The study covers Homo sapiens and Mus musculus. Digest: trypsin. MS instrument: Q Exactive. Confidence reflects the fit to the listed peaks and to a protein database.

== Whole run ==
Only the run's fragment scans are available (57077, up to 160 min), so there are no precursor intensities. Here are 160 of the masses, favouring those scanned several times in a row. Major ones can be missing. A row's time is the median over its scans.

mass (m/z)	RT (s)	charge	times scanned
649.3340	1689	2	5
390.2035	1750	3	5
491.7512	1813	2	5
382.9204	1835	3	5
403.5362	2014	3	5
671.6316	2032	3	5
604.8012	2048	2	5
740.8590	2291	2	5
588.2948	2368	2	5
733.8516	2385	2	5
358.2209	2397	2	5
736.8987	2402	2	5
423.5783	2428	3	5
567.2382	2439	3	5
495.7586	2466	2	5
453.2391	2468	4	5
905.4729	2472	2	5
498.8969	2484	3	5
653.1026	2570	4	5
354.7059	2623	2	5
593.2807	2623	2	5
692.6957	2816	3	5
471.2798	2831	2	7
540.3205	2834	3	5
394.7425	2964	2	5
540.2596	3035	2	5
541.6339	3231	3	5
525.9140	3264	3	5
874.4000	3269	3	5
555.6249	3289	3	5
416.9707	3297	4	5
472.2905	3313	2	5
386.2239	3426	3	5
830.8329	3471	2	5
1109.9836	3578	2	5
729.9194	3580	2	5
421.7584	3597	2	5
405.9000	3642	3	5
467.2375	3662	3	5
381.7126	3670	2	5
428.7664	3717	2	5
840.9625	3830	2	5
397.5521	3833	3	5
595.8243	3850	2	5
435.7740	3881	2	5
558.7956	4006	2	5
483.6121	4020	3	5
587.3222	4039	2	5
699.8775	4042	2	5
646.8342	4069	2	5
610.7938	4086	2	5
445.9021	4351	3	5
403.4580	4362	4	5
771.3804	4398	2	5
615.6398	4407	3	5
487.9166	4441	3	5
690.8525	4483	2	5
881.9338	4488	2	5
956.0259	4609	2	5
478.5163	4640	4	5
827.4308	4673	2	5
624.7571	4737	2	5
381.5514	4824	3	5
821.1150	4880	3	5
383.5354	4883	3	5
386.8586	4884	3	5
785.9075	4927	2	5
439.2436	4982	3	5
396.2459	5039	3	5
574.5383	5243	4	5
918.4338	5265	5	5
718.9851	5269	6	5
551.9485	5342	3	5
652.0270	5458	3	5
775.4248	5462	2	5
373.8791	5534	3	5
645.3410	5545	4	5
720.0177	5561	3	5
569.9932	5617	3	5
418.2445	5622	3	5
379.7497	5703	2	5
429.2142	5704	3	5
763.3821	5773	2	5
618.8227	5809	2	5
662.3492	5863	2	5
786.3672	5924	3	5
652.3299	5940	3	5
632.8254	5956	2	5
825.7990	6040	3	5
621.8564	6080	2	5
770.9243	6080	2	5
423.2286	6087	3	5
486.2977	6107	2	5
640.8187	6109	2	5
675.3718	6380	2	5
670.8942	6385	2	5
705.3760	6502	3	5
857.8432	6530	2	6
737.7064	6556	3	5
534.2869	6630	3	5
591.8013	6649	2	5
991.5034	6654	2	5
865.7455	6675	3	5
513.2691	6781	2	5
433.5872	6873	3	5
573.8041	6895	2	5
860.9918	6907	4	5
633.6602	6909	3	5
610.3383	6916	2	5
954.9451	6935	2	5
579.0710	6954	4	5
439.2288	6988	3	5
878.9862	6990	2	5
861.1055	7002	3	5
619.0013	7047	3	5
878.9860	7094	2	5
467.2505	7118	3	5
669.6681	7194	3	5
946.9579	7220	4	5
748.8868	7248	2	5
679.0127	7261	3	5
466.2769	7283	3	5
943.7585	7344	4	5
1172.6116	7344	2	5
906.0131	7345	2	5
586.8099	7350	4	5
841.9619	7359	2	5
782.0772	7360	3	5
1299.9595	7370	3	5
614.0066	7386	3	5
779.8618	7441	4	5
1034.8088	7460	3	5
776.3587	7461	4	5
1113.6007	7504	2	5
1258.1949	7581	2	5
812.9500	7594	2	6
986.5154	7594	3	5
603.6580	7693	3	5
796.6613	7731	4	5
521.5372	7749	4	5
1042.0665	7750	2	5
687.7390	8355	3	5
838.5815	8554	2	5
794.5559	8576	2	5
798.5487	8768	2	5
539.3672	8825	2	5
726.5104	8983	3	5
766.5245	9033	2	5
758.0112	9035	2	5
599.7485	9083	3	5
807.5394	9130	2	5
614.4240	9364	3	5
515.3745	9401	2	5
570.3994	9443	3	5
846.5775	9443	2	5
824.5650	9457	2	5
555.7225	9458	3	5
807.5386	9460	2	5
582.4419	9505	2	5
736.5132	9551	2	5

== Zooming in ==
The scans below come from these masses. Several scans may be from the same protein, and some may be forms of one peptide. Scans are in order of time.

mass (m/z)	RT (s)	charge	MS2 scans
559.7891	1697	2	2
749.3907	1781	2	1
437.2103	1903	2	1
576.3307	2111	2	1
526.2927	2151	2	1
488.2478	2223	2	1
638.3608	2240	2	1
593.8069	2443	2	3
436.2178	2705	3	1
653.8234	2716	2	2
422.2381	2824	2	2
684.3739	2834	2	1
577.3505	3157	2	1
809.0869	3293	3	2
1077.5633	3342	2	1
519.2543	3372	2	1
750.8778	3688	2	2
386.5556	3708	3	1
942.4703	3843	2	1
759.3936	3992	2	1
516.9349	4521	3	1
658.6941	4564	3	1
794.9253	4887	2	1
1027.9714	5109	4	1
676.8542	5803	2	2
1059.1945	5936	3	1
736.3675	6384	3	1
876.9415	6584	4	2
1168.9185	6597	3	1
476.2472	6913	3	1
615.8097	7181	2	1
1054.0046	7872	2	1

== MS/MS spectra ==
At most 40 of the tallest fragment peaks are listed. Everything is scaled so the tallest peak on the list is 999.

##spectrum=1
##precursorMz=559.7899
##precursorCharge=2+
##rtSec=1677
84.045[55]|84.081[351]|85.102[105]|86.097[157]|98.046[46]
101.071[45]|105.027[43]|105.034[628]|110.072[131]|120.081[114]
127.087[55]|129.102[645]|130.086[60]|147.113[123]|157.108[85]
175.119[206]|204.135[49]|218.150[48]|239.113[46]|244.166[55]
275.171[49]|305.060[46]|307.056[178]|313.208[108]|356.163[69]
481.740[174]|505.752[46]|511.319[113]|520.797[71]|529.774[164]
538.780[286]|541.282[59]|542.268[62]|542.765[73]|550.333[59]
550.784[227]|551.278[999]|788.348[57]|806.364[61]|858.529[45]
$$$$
ID: RREEEMIR
How sure: strong, 90%
Annotation: y1 175.119; y6 806.364; y7^2 481.740; b2 313.208; y1-H2O 157.108; y6-H2O 788.348; precursor-H2O^2 550.784; precursor-NH3^2 551.278; imm. E-H2O 84.045; imm. L/I 86.097

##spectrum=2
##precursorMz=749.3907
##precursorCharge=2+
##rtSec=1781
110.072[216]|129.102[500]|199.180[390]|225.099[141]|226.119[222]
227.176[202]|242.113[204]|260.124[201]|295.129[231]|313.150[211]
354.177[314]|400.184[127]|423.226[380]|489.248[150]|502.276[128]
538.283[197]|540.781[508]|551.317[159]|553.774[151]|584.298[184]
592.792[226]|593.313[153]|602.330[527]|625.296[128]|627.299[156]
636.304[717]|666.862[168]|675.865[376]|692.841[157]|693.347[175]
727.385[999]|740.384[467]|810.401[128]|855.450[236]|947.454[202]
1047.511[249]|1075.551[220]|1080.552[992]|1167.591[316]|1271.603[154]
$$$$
ID: ILSHTEEHKKFE
How sure: very strong, 99%
Annotation: y2 295.129; y3 423.226; y4 551.317; y8 1047.511; y9^2 592.792; y10 1271.603; y10^2 636.304; y11^2 692.841; b2 227.176; b7 810.401; b8 947.454; b9 1075.551; b9^2 538.283; b10^2 602.330; b11^2 675.865; y10-H2O^2 627.299; b10-H2O^2 593.313; b11-H2O^2 666.862; a2 199.180; precursor-H2O^2 740.384; internal SH 225.099; imm. H 110.072; y11^2+i 693.347
Looks chimeric with: SATASPQQPQAQQR/2 at m/z 749.37, with b3 260.124; y4 502.276; y6 727.385; y9 1080.552; y10 1167.591

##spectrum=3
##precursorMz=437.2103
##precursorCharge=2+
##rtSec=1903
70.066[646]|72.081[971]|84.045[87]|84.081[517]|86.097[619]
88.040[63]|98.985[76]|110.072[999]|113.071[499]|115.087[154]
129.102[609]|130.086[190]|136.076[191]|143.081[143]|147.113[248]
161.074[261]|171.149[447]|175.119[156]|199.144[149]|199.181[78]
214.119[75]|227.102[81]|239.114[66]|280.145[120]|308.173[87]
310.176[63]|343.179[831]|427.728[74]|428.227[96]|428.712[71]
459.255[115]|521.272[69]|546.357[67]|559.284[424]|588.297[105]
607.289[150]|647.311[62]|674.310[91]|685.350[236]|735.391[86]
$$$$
ID: GMPEASGPK
How sure: very strong, 99%
Annotation: y1 147.113; y5 459.255; y6 588.297; y7 685.350; y7^2 343.179; y1-H2O 129.102; y1-NH3 130.086; a2 161.074; imm. P 70.066; imm. E-H2O 84.045; imm. K-NH3 84.081

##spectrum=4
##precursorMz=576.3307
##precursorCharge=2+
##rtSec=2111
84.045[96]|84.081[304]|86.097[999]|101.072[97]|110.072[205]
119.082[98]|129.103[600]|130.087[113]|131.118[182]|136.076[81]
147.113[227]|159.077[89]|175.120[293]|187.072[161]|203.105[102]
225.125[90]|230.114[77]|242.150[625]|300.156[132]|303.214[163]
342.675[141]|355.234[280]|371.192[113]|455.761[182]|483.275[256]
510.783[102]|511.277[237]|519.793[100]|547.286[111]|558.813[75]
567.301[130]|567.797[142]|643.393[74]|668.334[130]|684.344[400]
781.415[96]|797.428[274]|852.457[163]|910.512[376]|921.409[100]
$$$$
ID: IQLIHDEKR
How sure: very strong, 99%
Annotation: y1 175.120; y2 303.214; y4 547.286; y5 684.344; y5^2 342.675; y6 797.428; y7 910.512; y7^2 455.761; y8^2 519.793; b2 242.150; b3 355.234; y8-H2O^2 510.783; y8-NH3^2 511.277; b2-NH3 225.125; imm. E-H2O 84.045; imm. K-NH3 84.081; imm. L/I 86.097; imm. Q 101.072; imm. H 110.072

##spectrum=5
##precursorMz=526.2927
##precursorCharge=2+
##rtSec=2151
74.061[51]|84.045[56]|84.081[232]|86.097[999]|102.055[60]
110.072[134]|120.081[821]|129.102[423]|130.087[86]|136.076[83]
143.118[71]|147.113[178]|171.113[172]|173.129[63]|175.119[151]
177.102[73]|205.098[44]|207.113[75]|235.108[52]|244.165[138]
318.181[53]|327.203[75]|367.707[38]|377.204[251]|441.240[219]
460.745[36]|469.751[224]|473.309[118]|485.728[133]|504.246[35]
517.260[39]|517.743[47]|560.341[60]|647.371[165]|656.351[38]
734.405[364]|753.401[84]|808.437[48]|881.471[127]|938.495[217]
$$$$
ID: LGFSSSPTKK
How sure: very strong, 99%
Annotation: y1 147.113; y4 473.309; y5 560.341; y6 647.371; y7 734.405; y7^2 367.707; y8 881.471; y8^2 441.240; y9 938.495; y9^2 469.751; b2 171.113; b3 318.181; y1-H2O 129.102; y1-NH3 130.087; y9-H2O^2 460.745; a2 143.118; internal GF-CO 177.102; internal GF 205.098; internal FS-CO 207.113; internal FS 235.108; internal PTK 327.203; imm. T 74.061; imm. K-NH3 84.081; imm. L/I 86.097; imm. F 120.081

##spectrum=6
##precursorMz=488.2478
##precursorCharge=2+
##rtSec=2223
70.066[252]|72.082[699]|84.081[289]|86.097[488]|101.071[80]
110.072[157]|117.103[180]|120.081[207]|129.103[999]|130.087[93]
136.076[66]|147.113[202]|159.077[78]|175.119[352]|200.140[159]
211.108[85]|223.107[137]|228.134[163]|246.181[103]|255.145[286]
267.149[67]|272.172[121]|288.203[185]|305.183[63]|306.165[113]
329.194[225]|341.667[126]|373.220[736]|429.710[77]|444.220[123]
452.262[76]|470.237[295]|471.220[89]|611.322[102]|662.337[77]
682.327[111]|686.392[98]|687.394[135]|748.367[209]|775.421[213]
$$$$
ID: VQAGQMDVK
How sure: strong, 90%
Annotation: y1 147.113; y2 246.181; y7 748.367; b2 228.134; y1-H2O 129.103; y1-NH3 130.087; y8-H2O^2 429.710; b2-NH3 211.108; a2 200.140; imm. V 72.082; imm. K-NH3 84.081; imm. Q 101.071

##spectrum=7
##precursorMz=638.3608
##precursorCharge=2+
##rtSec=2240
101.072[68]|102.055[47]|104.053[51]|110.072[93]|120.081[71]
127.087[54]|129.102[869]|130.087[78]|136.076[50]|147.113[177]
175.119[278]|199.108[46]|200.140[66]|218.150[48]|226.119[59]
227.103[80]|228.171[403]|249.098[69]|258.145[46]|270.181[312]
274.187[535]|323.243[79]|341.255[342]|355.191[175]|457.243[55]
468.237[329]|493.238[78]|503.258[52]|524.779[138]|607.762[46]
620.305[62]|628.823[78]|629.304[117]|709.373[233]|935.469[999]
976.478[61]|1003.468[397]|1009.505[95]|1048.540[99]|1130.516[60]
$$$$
ID: VKIPEPHTQAR
How sure: strong, 90%
Annotation: y1 175.119; y6 709.373; y6^2 355.191; y8 935.469; y8^2 468.237; y9^2 524.779; b2 228.171; b3 341.255; b3-H2O 323.243; internal PE-CO 199.108; internal PE 227.103; imm. Q 101.072; imm. E 102.055; imm. H 110.072

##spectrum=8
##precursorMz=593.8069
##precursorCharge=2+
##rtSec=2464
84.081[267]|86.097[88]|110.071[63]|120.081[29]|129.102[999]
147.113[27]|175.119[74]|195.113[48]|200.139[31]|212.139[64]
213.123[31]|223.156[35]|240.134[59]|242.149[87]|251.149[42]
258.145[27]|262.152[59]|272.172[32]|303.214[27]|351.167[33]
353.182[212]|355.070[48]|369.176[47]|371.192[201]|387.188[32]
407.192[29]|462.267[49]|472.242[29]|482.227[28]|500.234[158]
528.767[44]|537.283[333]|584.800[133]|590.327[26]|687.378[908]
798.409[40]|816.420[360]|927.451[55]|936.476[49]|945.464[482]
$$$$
ID: (+42.01)-AKEEPQSISR
How sure: very strong, 99%
Annotation: y1 175.119; y2 262.152; y4 462.267; y5 590.327; y6 687.378; y7 816.420; y8 945.464; y9^2 537.283; b2 242.149; b3 371.192; b4 500.234; y7-H2O 798.409; y8-H2O 927.451; y9-NH3^2 528.767; b3-H2O 353.182; b4-H2O 482.227; a4 472.242; precursor-H2O^2 584.800; internal KE-H2O 240.134; internal KE 258.145; internal KEE-H2O 369.176; internal KEE 387.188; imm. K-NH3 84.081; imm. L/I 86.097

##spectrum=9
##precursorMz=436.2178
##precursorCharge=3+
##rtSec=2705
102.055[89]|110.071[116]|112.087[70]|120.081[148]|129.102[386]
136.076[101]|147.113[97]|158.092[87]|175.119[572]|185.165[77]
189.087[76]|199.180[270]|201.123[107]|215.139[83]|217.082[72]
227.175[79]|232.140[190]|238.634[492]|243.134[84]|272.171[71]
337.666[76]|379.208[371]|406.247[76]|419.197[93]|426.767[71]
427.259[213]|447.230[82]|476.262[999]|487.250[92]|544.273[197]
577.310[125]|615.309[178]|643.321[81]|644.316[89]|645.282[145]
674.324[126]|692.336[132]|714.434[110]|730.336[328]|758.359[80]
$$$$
ID: KAATDGADTPFGR
How sure: very strong, 99%
Annotation: y1 175.119; y2 232.140; y3 379.208; y4 476.262; y4^2 238.634; y5 577.310; y6 692.336; b5 487.250; b6 544.273; b7 615.309; b8 730.336; y1-NH3 158.092; y6-H2O 674.324; y6-H2O^2 337.666; internal TD-CO 189.087; internal TD 217.082; imm. R-NH3 112.087; imm. F 120.081

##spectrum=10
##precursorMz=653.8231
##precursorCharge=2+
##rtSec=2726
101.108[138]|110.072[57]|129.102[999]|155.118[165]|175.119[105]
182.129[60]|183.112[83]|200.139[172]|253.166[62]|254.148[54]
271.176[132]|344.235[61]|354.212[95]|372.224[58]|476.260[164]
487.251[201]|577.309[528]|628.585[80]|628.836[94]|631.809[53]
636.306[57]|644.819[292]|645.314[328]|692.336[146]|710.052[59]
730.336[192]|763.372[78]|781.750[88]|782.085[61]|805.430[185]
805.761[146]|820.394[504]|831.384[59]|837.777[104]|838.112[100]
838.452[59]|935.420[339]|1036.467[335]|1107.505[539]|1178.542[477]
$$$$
The same neutral mass as scan 9, at another charge and at about the same time. Recurring here: that scan's b5, b8, y1, y4, y5 and y6.
ID: KAATDGADTPFGR
How sure: very strong, 99%
Annotation: y1 175.119; y4 476.260; y5 577.309; y6 692.336; y7 763.372; y8 820.394; y9 935.420; y10 1036.467; y11 1107.505; y12 1178.542; b2 200.139; b3 271.176; b4 372.224; b5 487.251; b8 730.336; b9 831.384; b2-H2O 182.129; b2-NH3 183.112; b3-H2O 253.166; b3-NH3 254.148; b4-H2O 354.212; a1 101.108; precursor-H2O^2 644.819; precursor-NH3^2 645.314

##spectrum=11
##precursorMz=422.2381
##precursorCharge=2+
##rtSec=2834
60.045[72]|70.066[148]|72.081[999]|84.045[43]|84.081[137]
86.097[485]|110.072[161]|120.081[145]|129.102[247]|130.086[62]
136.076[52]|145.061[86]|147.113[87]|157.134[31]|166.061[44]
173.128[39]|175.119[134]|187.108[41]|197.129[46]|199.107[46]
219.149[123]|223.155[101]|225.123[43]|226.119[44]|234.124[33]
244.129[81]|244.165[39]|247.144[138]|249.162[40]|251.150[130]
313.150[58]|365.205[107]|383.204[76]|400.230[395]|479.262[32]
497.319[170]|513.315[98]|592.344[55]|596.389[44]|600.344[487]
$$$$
ID: SGVSLPQR
How sure: very strong, 99%
Annotation: y1 175.119; y3 400.230; y4 513.315; y5 600.344; b2 145.061; b3 244.129; y3-NH3 383.204; b3-H2O 226.119; b4-H2O 313.150; a1 60.045; internal VS 187.108; imm. P 70.066; imm. V 72.081; imm. Q-NH3 84.045; imm. L/I 86.097

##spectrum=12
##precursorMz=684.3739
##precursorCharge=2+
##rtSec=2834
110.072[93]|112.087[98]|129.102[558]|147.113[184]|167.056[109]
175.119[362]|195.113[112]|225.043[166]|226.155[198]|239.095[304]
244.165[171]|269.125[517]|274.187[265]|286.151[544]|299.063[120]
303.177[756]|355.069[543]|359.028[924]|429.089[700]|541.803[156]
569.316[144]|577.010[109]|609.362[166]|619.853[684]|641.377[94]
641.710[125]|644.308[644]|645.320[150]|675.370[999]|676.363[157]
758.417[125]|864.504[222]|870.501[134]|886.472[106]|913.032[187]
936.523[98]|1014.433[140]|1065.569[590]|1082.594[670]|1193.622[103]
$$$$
ID: ERPVQLGGVEQR
How sure: very strong, 99%
Annotation: y1 175.119; y2 303.177; y7 758.417; y8 886.472; y10 1082.594; y10^2 541.803; y11^2 619.853; b2 286.151; b9 936.523; b10 1065.569; b11 1193.622; b2-NH3 269.125; precursor-H2O^2 675.370; imm. R-NH3 112.087

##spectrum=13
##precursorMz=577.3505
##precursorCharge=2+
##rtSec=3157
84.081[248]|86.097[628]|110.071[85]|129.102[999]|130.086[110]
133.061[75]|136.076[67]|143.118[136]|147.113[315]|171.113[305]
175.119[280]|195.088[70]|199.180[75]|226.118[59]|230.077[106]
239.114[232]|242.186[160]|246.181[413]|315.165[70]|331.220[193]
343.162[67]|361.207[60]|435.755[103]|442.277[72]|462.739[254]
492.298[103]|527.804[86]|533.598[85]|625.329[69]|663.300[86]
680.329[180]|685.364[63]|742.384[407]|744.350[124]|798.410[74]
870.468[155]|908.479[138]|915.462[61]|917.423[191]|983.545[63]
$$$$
ID: VALKGPQVDVK
How sure: very strong, 99%
Annotation: y1 147.113; y2 246.181; y3 361.207; y8^2 435.755; y9^2 492.298; b2 171.113; y1-H2O 129.102; y1-NH3 130.086; a2 143.118; internal QVD 343.162; imm. K-NH3 84.081; imm. L/I 86.097

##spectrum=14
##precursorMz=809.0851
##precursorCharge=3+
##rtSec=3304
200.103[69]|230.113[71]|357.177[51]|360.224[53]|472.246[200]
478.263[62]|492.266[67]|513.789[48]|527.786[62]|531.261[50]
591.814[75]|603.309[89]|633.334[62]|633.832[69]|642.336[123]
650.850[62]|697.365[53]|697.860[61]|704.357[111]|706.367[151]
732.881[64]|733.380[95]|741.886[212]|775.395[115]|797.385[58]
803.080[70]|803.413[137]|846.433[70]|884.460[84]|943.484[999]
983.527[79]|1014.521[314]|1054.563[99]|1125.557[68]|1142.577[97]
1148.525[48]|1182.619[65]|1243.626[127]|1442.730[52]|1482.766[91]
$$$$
ID: DRGGAGKLEVAQTQAPAATGGEAAAK
How sure: very strong, 99%
Annotation: y4 360.224; y7 603.309; y8 704.357; y9 775.395; y10 846.433; y11 943.484; y11^2 472.246; y12 1014.521; y13 1142.577; y14 1243.626; y16 1442.730; b7 642.336; b9 884.460; b10 983.527; b10^2 492.266; b11 1054.563; b11^2 527.786; b12 1182.619; b12^2 591.814; b14^2 706.367; b15 1482.766; b15^2 741.886; y13-NH3 1125.557; b13-H2O^2 633.334; b14-H2O^2 697.365; b14-NH3^2 697.860; b15-H2O^2 732.881; b15-NH3^2 733.380; precursor-H2O^3 803.080; precursor-NH3^3 803.413; internal AQ 200.103; internal QT 230.113; b13-H2O^2+i 633.832

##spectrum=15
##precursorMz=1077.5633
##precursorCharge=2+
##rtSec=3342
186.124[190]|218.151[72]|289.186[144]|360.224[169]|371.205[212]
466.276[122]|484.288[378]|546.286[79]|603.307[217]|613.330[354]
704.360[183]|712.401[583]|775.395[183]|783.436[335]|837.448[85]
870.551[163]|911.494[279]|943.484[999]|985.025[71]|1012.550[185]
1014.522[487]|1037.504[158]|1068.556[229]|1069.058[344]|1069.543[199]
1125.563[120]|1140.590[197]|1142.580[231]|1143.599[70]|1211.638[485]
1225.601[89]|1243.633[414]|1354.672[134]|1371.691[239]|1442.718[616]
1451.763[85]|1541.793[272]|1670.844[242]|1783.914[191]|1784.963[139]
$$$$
Compared with scan 14, this peptide measures about 271.12 Da lighter. Recurring here: scan 14's y7, y8, y9, y11, y12, y13, y14 and y16. Shifted by that mass: that scan's b7 to 371.205 (b5 here), b9 to 613.330 (b7 here), b10 to 712.401 (b8 here), b11 to 783.436 (b9 here), b12 to 911.494 (b10 here).
ID: GGAGKLEVAQTQAPAATGGEAAAK
How sure: very strong, 99%
Annotation: y2 218.151; y3 289.186; y4 360.224; y6 546.286; y7 603.307; y8 704.360; y9 775.395; y11 943.484; y12 1014.522; y13 1142.580; y14 1243.633; y15 1371.691; y16 1442.718; y17 1541.793; y18 1670.844; y19 1783.914; y21^2 985.025; b5 371.205; b6 484.288; b7 613.330; b8 712.401; b9 783.436; b10 911.494; b11 1012.550; b12 1140.590; b13 1211.638; y13-NH3 1125.563; y14-H2O 1225.601; y15-NH3 1354.672; b6-H2O 466.276; precursor-H2O^2 1068.556; precursor-NH3^2 1069.058; internal GK 186.124

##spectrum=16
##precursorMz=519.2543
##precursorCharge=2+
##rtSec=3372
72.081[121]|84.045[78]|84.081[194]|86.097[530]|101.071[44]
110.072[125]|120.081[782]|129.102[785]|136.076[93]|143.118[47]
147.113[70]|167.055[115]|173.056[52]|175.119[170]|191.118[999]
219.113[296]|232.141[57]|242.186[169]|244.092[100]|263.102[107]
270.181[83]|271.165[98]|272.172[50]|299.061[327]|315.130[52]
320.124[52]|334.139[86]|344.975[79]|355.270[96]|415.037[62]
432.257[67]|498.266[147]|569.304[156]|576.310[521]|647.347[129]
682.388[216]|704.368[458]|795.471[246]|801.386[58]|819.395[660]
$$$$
ID: AFDGAGSSLGR
How sure: very strong, 99%
Annotation: y1 175.119; y2 232.141; y4 432.257; y6 576.310; y7 647.347; y8 704.368; y9 819.395; b2 219.113; b3 334.139; y9-H2O 801.386; a2 191.118; internal DG 173.056; internal DGA 244.092; internal FD 263.102; internal FDG 320.124; imm. L/I 86.097; imm. F 120.081
Looks chimeric with: IKIIAPPER/2 at m/z 518.83, with b2 242.186; b3 355.270; y4 498.266; y5 569.304; y6 682.388; y7 795.471

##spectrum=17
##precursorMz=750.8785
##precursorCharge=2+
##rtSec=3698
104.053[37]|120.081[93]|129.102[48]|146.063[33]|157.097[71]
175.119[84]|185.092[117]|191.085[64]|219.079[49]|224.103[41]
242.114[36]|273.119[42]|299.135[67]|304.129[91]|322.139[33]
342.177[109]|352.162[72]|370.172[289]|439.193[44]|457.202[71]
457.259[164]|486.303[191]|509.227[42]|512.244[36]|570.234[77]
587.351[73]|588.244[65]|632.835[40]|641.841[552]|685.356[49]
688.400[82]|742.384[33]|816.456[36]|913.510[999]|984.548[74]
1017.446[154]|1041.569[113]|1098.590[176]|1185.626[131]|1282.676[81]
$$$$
ID: MSPSGGAPQTTPTLR
How sure: very strong, 99%
Annotation: y1 175.119; y4 486.303; y5 587.351; y6 688.400; y7 816.456; y8 913.510; y8^2 457.259; y9 984.548; y10 1041.569; y11 1098.590; y12 1185.626; y13 1282.676; y13^2 641.841; y14^2 685.356; b2 219.079; b7 588.244; y13-H2O^2 632.835; b7-H2O 570.234; a2 191.085; internal SP-CO 157.097; internal SP 185.092; internal PSG-H2O 224.103; internal PSG 242.114; internal SGGA 273.119; internal PSGG 299.135; internal PSGGA 370.172; imm. M 104.053

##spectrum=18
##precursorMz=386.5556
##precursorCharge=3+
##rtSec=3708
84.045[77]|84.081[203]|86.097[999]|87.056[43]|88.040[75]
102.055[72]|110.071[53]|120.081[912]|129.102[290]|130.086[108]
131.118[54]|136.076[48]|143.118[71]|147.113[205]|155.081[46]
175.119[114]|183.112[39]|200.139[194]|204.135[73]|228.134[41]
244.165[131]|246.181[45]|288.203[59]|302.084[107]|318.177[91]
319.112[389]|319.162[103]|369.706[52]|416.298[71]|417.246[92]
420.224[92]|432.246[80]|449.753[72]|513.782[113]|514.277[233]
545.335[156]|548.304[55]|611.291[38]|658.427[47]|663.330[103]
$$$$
ID: LQEELEKLR
How sure: strong, 85%
Not ruled out: IQEELEKLR (very weak, 10%)
Leucine and isoleucine cannot be told apart here.
Annotation under the best match: y1 175.119; y2 288.203; y3 416.298; y4 545.335; y5 658.427; y3-NH3^2 200.139; y7-H2O^2 449.753; y8-H2O^2 513.782; y8-NH3^2 514.277; imm. E-H2O 84.045; imm. K-NH3 84.081; imm. L/I 86.097; imm. E 102.055

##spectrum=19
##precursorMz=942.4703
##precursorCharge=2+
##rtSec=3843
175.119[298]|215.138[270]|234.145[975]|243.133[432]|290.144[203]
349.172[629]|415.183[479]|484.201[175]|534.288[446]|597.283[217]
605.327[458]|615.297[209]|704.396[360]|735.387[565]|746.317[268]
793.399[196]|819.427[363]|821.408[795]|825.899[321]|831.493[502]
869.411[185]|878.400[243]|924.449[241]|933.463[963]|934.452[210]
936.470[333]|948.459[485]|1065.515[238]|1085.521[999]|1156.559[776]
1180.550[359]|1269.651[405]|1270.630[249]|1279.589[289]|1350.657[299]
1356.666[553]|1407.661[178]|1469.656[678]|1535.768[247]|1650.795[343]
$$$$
ID: LEGDLSLAHEDVAGKDSK
How sure: very strong, 99%
Annotation: y2 234.145; y3 349.172; y5 534.288; y6 605.327; y7 704.396; y8 819.427; y9 948.459; y10 1085.521; y11 1156.559; y12 1269.651; y13 1356.666; y14^2 735.387; y16^2 821.408; b2 243.133; b4 415.183; b6 615.297; b9 936.470; b10 1065.515; b11 1180.550; b13 1350.657; b14 1407.661; b15 1535.768; b16 1650.795; b16^2 825.899; b17^2 869.411; b6-H2O 597.283; a2 215.138; precursor-H2O^2 933.463

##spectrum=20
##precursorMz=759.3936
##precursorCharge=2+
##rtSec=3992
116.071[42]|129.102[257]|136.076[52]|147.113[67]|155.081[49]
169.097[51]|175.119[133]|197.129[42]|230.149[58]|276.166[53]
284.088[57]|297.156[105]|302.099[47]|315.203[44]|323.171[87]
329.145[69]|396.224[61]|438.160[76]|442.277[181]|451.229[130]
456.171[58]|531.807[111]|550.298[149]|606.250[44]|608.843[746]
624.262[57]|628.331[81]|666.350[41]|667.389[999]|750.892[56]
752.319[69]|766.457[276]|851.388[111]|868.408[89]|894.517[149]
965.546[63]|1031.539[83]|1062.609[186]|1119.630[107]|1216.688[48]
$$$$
ID: EGDPGPAQVPQPAVR
How sure: strong, 90%
Annotation: y1 175.119; y4 442.277; y6 667.389; y7 766.457; y8 894.517; y9 965.546; y10 1062.609; y10^2 531.807; y11 1119.630; y12 1216.688; y12^2 608.843; y13^2 666.350; b3 302.099; b5 456.171; b7 624.262; b8 752.319; b9 851.388; b3-H2O 284.088; b5-H2O 438.160; b7-H2O 606.250; internal PG 155.081; internal PA 169.097; internal VP 197.129; internal PAQ 297.156; internal PQP 323.171; internal PAQV 396.224; internal PGPAQ 451.229; internal PGPAQV 550.298

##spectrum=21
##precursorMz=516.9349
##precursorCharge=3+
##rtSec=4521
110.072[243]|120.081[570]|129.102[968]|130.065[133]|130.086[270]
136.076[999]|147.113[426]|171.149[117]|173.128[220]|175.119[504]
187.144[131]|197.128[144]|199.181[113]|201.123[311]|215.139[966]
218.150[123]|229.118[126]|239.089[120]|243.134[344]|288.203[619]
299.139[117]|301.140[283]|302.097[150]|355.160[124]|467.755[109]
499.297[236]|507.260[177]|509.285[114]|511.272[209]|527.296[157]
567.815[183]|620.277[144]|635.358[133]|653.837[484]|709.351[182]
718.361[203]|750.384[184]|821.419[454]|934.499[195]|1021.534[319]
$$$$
ID: LEGDLSLADKGMTAK
How sure: very strong, 99%
Annotation: y1 147.113; y2 218.150; y5 507.260; y6 635.358; y7 750.384; y8 821.419; y9 934.499; y9^2 467.755; y10 1021.534; y10^2 511.272; y11^2 567.815; y13^2 653.837; y14^2 718.361; b2 243.134; y1-H2O 129.102; y1-NH3 130.086; y2-NH3 201.123; y14-H2O^2 709.351; a2 215.139; internal DL 229.118; internal EGD 302.097

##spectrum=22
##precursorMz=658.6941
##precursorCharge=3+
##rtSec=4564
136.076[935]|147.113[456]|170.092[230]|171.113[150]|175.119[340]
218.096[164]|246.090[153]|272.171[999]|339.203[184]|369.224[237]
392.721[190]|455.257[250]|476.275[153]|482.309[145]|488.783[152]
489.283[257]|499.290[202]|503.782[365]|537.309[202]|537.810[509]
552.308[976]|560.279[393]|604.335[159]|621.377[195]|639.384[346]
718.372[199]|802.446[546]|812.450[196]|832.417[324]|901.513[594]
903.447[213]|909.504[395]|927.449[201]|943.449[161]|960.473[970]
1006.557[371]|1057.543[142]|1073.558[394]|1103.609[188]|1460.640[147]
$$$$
ID: KAPIQTYVLGANNQETVK
How sure: very strong, 99%
Annotation: y1 147.113; y4 476.275; y5 604.335; y6 718.372; y7 832.417; y8 903.447; y9 960.473; y10 1073.558; b6 639.384; b7 802.446; b8 901.513; y9-NH3 943.449; b6-H2O 621.377; b7-H2O^2 392.721; b9-NH3^2 499.290; internal LG 171.113; internal PIQ 339.203; imm. Y 136.076

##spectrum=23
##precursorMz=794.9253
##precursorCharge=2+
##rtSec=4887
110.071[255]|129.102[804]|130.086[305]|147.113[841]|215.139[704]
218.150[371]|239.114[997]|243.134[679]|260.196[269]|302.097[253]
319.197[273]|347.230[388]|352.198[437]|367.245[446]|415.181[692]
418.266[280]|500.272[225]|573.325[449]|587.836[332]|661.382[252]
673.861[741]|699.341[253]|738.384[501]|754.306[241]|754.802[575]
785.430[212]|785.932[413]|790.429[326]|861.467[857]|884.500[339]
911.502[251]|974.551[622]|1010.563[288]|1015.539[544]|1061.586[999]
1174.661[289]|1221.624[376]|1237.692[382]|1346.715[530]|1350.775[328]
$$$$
ID: LEGDLSLAEKDVTAK
How sure: strong, 95%
Annotation: y1 147.113; y2 218.150; y3 319.197; y4 418.266; y6 661.382; y7 790.429; y8 861.467; y9 974.551; y10 1061.586; y11 1174.661; y11^2 587.836; y13 1346.715; y13^2 673.861; y14^2 738.384; b2 243.134; b4 415.181; y1-H2O 129.102; y1-NH3 130.086; a2 215.139; internal EGD 302.097

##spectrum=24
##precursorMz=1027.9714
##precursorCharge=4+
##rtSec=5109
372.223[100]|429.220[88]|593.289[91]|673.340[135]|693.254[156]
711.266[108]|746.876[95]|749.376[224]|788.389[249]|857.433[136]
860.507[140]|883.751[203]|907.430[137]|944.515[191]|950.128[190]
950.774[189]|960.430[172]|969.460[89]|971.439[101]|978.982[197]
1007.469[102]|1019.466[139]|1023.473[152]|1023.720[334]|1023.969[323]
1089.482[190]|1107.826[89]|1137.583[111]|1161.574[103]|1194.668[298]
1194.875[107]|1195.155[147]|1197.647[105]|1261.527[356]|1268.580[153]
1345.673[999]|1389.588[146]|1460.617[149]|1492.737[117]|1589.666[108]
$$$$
ID: AGTGLKGEEVEGAGWMPGREPTTHAEAQGDEGDGEEGLQR
How sure: weak, 60%
Annotation: y7 788.389; y9 960.430; y10 1089.482; y12 1261.527; y13 1389.588; y14 1460.617; y15 1589.666; y24^2 1268.580; b26^3 883.751; b27^3 907.430; b28^3 950.128; b30^3 1007.469; b33^3 1107.826; precursor-H2O^4 1023.473; precursor-NH3^4 1023.720; precursor-NH3^4+i 1023.969

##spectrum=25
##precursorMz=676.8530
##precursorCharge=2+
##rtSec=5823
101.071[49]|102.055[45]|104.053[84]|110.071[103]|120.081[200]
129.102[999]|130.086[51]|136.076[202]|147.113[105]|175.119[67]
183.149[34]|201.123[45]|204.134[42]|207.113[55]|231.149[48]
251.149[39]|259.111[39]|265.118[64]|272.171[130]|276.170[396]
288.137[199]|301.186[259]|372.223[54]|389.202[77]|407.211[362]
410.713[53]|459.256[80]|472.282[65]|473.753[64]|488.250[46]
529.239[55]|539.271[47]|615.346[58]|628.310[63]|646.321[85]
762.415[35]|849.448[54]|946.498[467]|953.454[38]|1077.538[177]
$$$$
ID: FKMPSFGVSAPGK
How sure: very strong, 99%
Annotation: y1 147.113; y2 204.134; y3 301.186; y4 372.223; y5 459.256; y7 615.346; y8 762.415; y9 849.448; y10 946.498; y10^2 473.753; y11 1077.538; y11^2 539.271; b2 276.170; b3 407.211; y1-H2O 129.102; y1-NH3 130.086; b3-H2O 389.202; internal PSFGV 488.250; imm. M 104.053; imm. F 120.081

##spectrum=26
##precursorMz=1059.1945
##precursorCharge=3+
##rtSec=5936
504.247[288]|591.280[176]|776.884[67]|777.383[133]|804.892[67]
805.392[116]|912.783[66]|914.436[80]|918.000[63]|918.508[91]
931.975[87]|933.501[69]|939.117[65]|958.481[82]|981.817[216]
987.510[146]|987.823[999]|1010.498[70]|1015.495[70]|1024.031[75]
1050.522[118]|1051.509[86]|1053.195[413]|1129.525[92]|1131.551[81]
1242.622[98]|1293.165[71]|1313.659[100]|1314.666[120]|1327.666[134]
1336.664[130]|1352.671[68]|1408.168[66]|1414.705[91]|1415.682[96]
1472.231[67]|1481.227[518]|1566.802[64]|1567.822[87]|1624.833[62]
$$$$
ID: unidentified

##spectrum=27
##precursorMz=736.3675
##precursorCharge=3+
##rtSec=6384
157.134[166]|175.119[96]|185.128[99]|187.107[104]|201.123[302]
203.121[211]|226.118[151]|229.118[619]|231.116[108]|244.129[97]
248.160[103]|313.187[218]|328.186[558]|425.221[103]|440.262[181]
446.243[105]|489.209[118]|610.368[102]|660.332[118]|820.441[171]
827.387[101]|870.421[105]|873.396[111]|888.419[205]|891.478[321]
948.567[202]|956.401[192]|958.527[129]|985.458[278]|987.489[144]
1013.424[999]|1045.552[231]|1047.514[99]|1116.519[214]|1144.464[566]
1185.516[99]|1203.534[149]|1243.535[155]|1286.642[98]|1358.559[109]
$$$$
ID: LDGGRLEEDMSLADKDLTTK
How sure: very strong, 99%
Annotation: y2 248.160; y7 820.441; y8 891.478; y8^2 446.243; y19^2 1047.514; b2 229.118; b9 985.458; b11 1203.534; b16^2 873.396; y12-H2O^2 660.332; b11-H2O 1185.516; a2 201.123

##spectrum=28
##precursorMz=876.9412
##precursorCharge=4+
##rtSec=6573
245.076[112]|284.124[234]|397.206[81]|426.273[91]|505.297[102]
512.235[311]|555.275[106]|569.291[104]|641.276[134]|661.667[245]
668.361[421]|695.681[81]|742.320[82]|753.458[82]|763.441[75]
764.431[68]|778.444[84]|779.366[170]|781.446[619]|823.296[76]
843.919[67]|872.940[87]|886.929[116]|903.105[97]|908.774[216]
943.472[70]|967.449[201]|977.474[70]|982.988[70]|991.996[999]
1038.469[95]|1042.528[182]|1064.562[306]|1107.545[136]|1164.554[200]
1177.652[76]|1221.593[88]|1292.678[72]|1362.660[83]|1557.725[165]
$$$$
ID: LPETQVLPGEIDETPLSKPGHDLASMEDKTEK
How sure: strong, 90%
Annotation: y4 505.297; y8 967.449; y9 1038.469; y14 1557.725; y14^2 779.366; y16^2 886.929; y17^2 943.472; y18^2 991.996; y18^3 661.667; y19^2 1042.528; y21^2 1164.554; y25^2 1362.660; y25^3 908.774; b5 569.291; b6 668.361; b7 781.446; b10 1064.562; b11 1177.652; b12 1292.678; y18-H2O^2 982.988; b7-H2O 763.441; internal DE 245.076; internal PGE 284.124; internal LPGE 397.206; internal PLSK 426.273; internal PGEID 512.235; internal PETQV 555.275; internal PGEIDE 641.276

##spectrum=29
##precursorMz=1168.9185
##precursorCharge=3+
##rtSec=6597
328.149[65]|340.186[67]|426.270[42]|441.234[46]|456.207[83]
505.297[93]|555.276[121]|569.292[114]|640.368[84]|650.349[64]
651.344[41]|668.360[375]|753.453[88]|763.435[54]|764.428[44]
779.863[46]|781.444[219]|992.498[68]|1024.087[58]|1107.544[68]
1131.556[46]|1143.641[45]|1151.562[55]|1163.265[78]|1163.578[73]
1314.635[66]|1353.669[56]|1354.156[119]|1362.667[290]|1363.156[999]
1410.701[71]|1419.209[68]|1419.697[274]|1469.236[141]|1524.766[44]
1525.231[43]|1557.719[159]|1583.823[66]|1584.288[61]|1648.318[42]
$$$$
The same neutral mass as scan 28, at another charge and at about the same time. Recurring here: that scan's b5, b6, b7, y4 and y14.
ID: LPETQVLPGEIDETPLSKPGHDLASMEDKTEK
How sure: strong, 90%
Annotation: y4 505.297; y10 1151.562; y14 1557.719; b3 340.186; b4 441.234; b5 569.292; b6 668.360; b7 781.444; b6-H2O 650.349; b7-H2O 763.435; a6 640.368; a7 753.453; internal PET 328.149; internal PLSK 426.270; internal PETQ 456.207; internal PETQV 555.276

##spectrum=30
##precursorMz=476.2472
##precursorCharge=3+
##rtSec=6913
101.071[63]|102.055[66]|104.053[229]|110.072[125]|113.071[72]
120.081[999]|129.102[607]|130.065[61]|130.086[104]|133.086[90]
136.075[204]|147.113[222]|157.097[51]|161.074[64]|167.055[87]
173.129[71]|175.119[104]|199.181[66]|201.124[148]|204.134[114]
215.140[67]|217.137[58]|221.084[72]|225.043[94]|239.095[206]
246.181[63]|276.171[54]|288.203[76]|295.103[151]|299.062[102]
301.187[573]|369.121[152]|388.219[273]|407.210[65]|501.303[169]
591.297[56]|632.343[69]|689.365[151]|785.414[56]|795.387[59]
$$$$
ID: FKMPSFGMLSPGK
How sure: very strong, 99%
Annotation: y1 147.113; y2 204.134; y3 301.187; y4 388.219; y5 501.303; y6 632.343; y7 689.365; b2 276.171; b3 407.210; b5 591.297; b7 795.387; y1-H2O 129.102; y1-NH3 130.086; internal LS-CO 173.129; internal LS 201.124; imm. M 104.053; imm. F 120.081

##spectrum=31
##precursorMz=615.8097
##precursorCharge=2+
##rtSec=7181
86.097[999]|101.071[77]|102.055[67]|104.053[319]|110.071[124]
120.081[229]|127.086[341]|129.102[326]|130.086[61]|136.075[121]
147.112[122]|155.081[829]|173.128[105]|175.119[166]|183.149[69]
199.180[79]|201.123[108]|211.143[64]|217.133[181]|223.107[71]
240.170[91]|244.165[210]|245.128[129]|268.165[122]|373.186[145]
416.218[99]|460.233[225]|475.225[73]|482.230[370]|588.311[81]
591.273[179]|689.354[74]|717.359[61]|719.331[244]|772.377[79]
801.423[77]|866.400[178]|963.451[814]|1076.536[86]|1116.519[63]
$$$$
ID: GPLPFQMPGMR
How sure: very strong, 99%
Annotation: y1 175.119; y4 460.233; y5 591.273; y6 719.331; y7 866.400; y8 963.451; y8^2 482.230; y9 1076.536; b2 155.081; b3 268.165; a2 127.086; a3 240.170; internal PL-CO 183.149; internal PL 211.143; internal PF-CO 217.133; internal PF 245.128; internal PFQ 373.186; imm. L/I 86.097; imm. Q 101.071; imm. M 104.053; imm. F 120.081

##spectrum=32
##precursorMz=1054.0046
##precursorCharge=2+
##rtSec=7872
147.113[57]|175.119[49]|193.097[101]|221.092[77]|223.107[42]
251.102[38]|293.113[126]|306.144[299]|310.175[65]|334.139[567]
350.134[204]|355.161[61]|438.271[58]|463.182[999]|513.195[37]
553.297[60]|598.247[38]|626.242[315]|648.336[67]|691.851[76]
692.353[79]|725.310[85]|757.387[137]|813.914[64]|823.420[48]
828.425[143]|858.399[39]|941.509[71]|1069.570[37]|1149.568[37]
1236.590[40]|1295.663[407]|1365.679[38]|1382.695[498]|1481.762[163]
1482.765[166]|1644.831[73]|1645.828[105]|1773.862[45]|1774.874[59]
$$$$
ID: (+42.01)-AGYEYVSPEQLAGFDKYK
How sure: very strong, 99%
Annotation: y1 147.113; y2 310.175; y3 438.271; y4 553.297; y6 757.387; y7 828.425; y8 941.509; y9 1069.570; y11 1295.663; y11^2 648.336; y12 1382.695; y12^2 691.851; y13 1481.762; y14 1644.831; y15 1773.862; b3 334.139; b4 463.182; b5 626.242; b6 725.310; y12-NH3 1365.679; y14-H2O^2 813.914; a3 306.144; a5 598.247; internal GY-CO 193.097; internal GY 221.092; internal YE 293.113; internal GYE 350.134; internal PEQ 355.161; internal GYEY 513.195; y12^2+i 692.353; y13+i 1482.765; y14+i 1645.828; y15+i 1774.874

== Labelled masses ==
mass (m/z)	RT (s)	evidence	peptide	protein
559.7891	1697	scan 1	RREEEMIR	PSPC1
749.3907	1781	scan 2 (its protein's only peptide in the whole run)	ILSHTEEHKKFE	HACD2 (rests on one peptide)
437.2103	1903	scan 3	GMPEASGPK	KIAA1671
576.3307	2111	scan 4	IQLIHDEKR	AHNAK2
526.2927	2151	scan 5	LGFSSSPTKK	AHNAK2
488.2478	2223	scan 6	VQAGQMDVK	AHNAK2
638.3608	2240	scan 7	VKIPEPHTQAR	AHNAK2
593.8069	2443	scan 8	(+42.01)-AKEEPQSISR	LDAF1
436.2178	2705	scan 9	KAATDGADTPFGR	PPP1R13L
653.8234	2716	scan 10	KAATDGADTPFGR	PPP1R13L
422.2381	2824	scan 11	SGVSLPQR	AHNAK2
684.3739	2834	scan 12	ERPVQLGGVEQR	KIAA1671
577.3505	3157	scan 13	VALKGPQVDVK	AHNAK2
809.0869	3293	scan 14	DRGGAGKLEVAQTQAPAATGGEAAAK	AHNAK2
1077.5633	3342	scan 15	GGAGKLEVAQTQAPAATGGEAAAK	AHNAK2
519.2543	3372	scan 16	AFDGAGSSLGR	PPP1R13L
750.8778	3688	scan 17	MSPSGGAPQTTPTLR	KIAA1671
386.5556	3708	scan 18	LQEELEKLR	RRBP1 (or a close relative)
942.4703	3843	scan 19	LEGDLSLAHEDVAGKDSK	AHNAK2
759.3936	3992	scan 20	EGDPGPAQVPQPAVR	KIAA1671
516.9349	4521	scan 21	LEGDLSLADKGMTAK	AHNAK2
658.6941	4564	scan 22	KAPIQTYVLGANNQETVK	CWF19L1
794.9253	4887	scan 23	LEGDLSLAEKDVTAK	AHNAK2
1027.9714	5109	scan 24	AGTGLKGEEVEGAGWMPGREPTTHAEAQGDEGDGEEGLQR (uncertain)	AHNAK2, if the peptide is right
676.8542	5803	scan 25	FKMPSFGVSAPGK	AHNAK2
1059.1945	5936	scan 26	unlabelled	-
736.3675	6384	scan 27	LDGGRLEEDMSLADKDLTTK	AHNAK2
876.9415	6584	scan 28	LPETQVLPGEIDETPLSKPGHDLASMEDKTEK	AHNAK2
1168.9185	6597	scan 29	LPETQVLPGEIDETPLSKPGHDLASMEDKTEK	AHNAK2
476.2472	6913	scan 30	FKMPSFGMLSPGK	AHNAK2
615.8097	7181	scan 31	GPLPFQMPGMR	AHNAK2
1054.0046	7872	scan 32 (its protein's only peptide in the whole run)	(+42.01)-AGYEYVSPEQLAGFDKYK	SELENOI (rests on one peptide)

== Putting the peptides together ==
- Scans 3, 12, 17 and 20: 4 peptides of Uncharacterized protein KIAA1671 (KIAA1671, Q9BY89). These scans cover residues 804-812, 919-933, 1153-1167 and 1235-1246 of its 1806 residues.
- Scans 4, 5, 6, 7, 11, 13, 14, 15, 19, 21, 23, 25, 27, 28, 29, 30 and 31: 16 peptides of Protein AHNAK2 (AHNAK2, Q8IVF2). These scans cover residues 648-656, 838-850, 1094-1104, 1470-1489, 2795-2809, 3455-3469, 3697-3705, 4468-4480, 4610-4627, 5036-5043, 5206-5231, 5304-5346, 5523-5533 and 5702-5711 of its 5795 residues. Scan 24 may belong here too.
- Scans 9, 10 and 16: 2 peptides of RelA-associated inhibitor (PPP1R13L, Q8WUF5). These scans cover residues 87-99 and 145-155 of its 828 residues.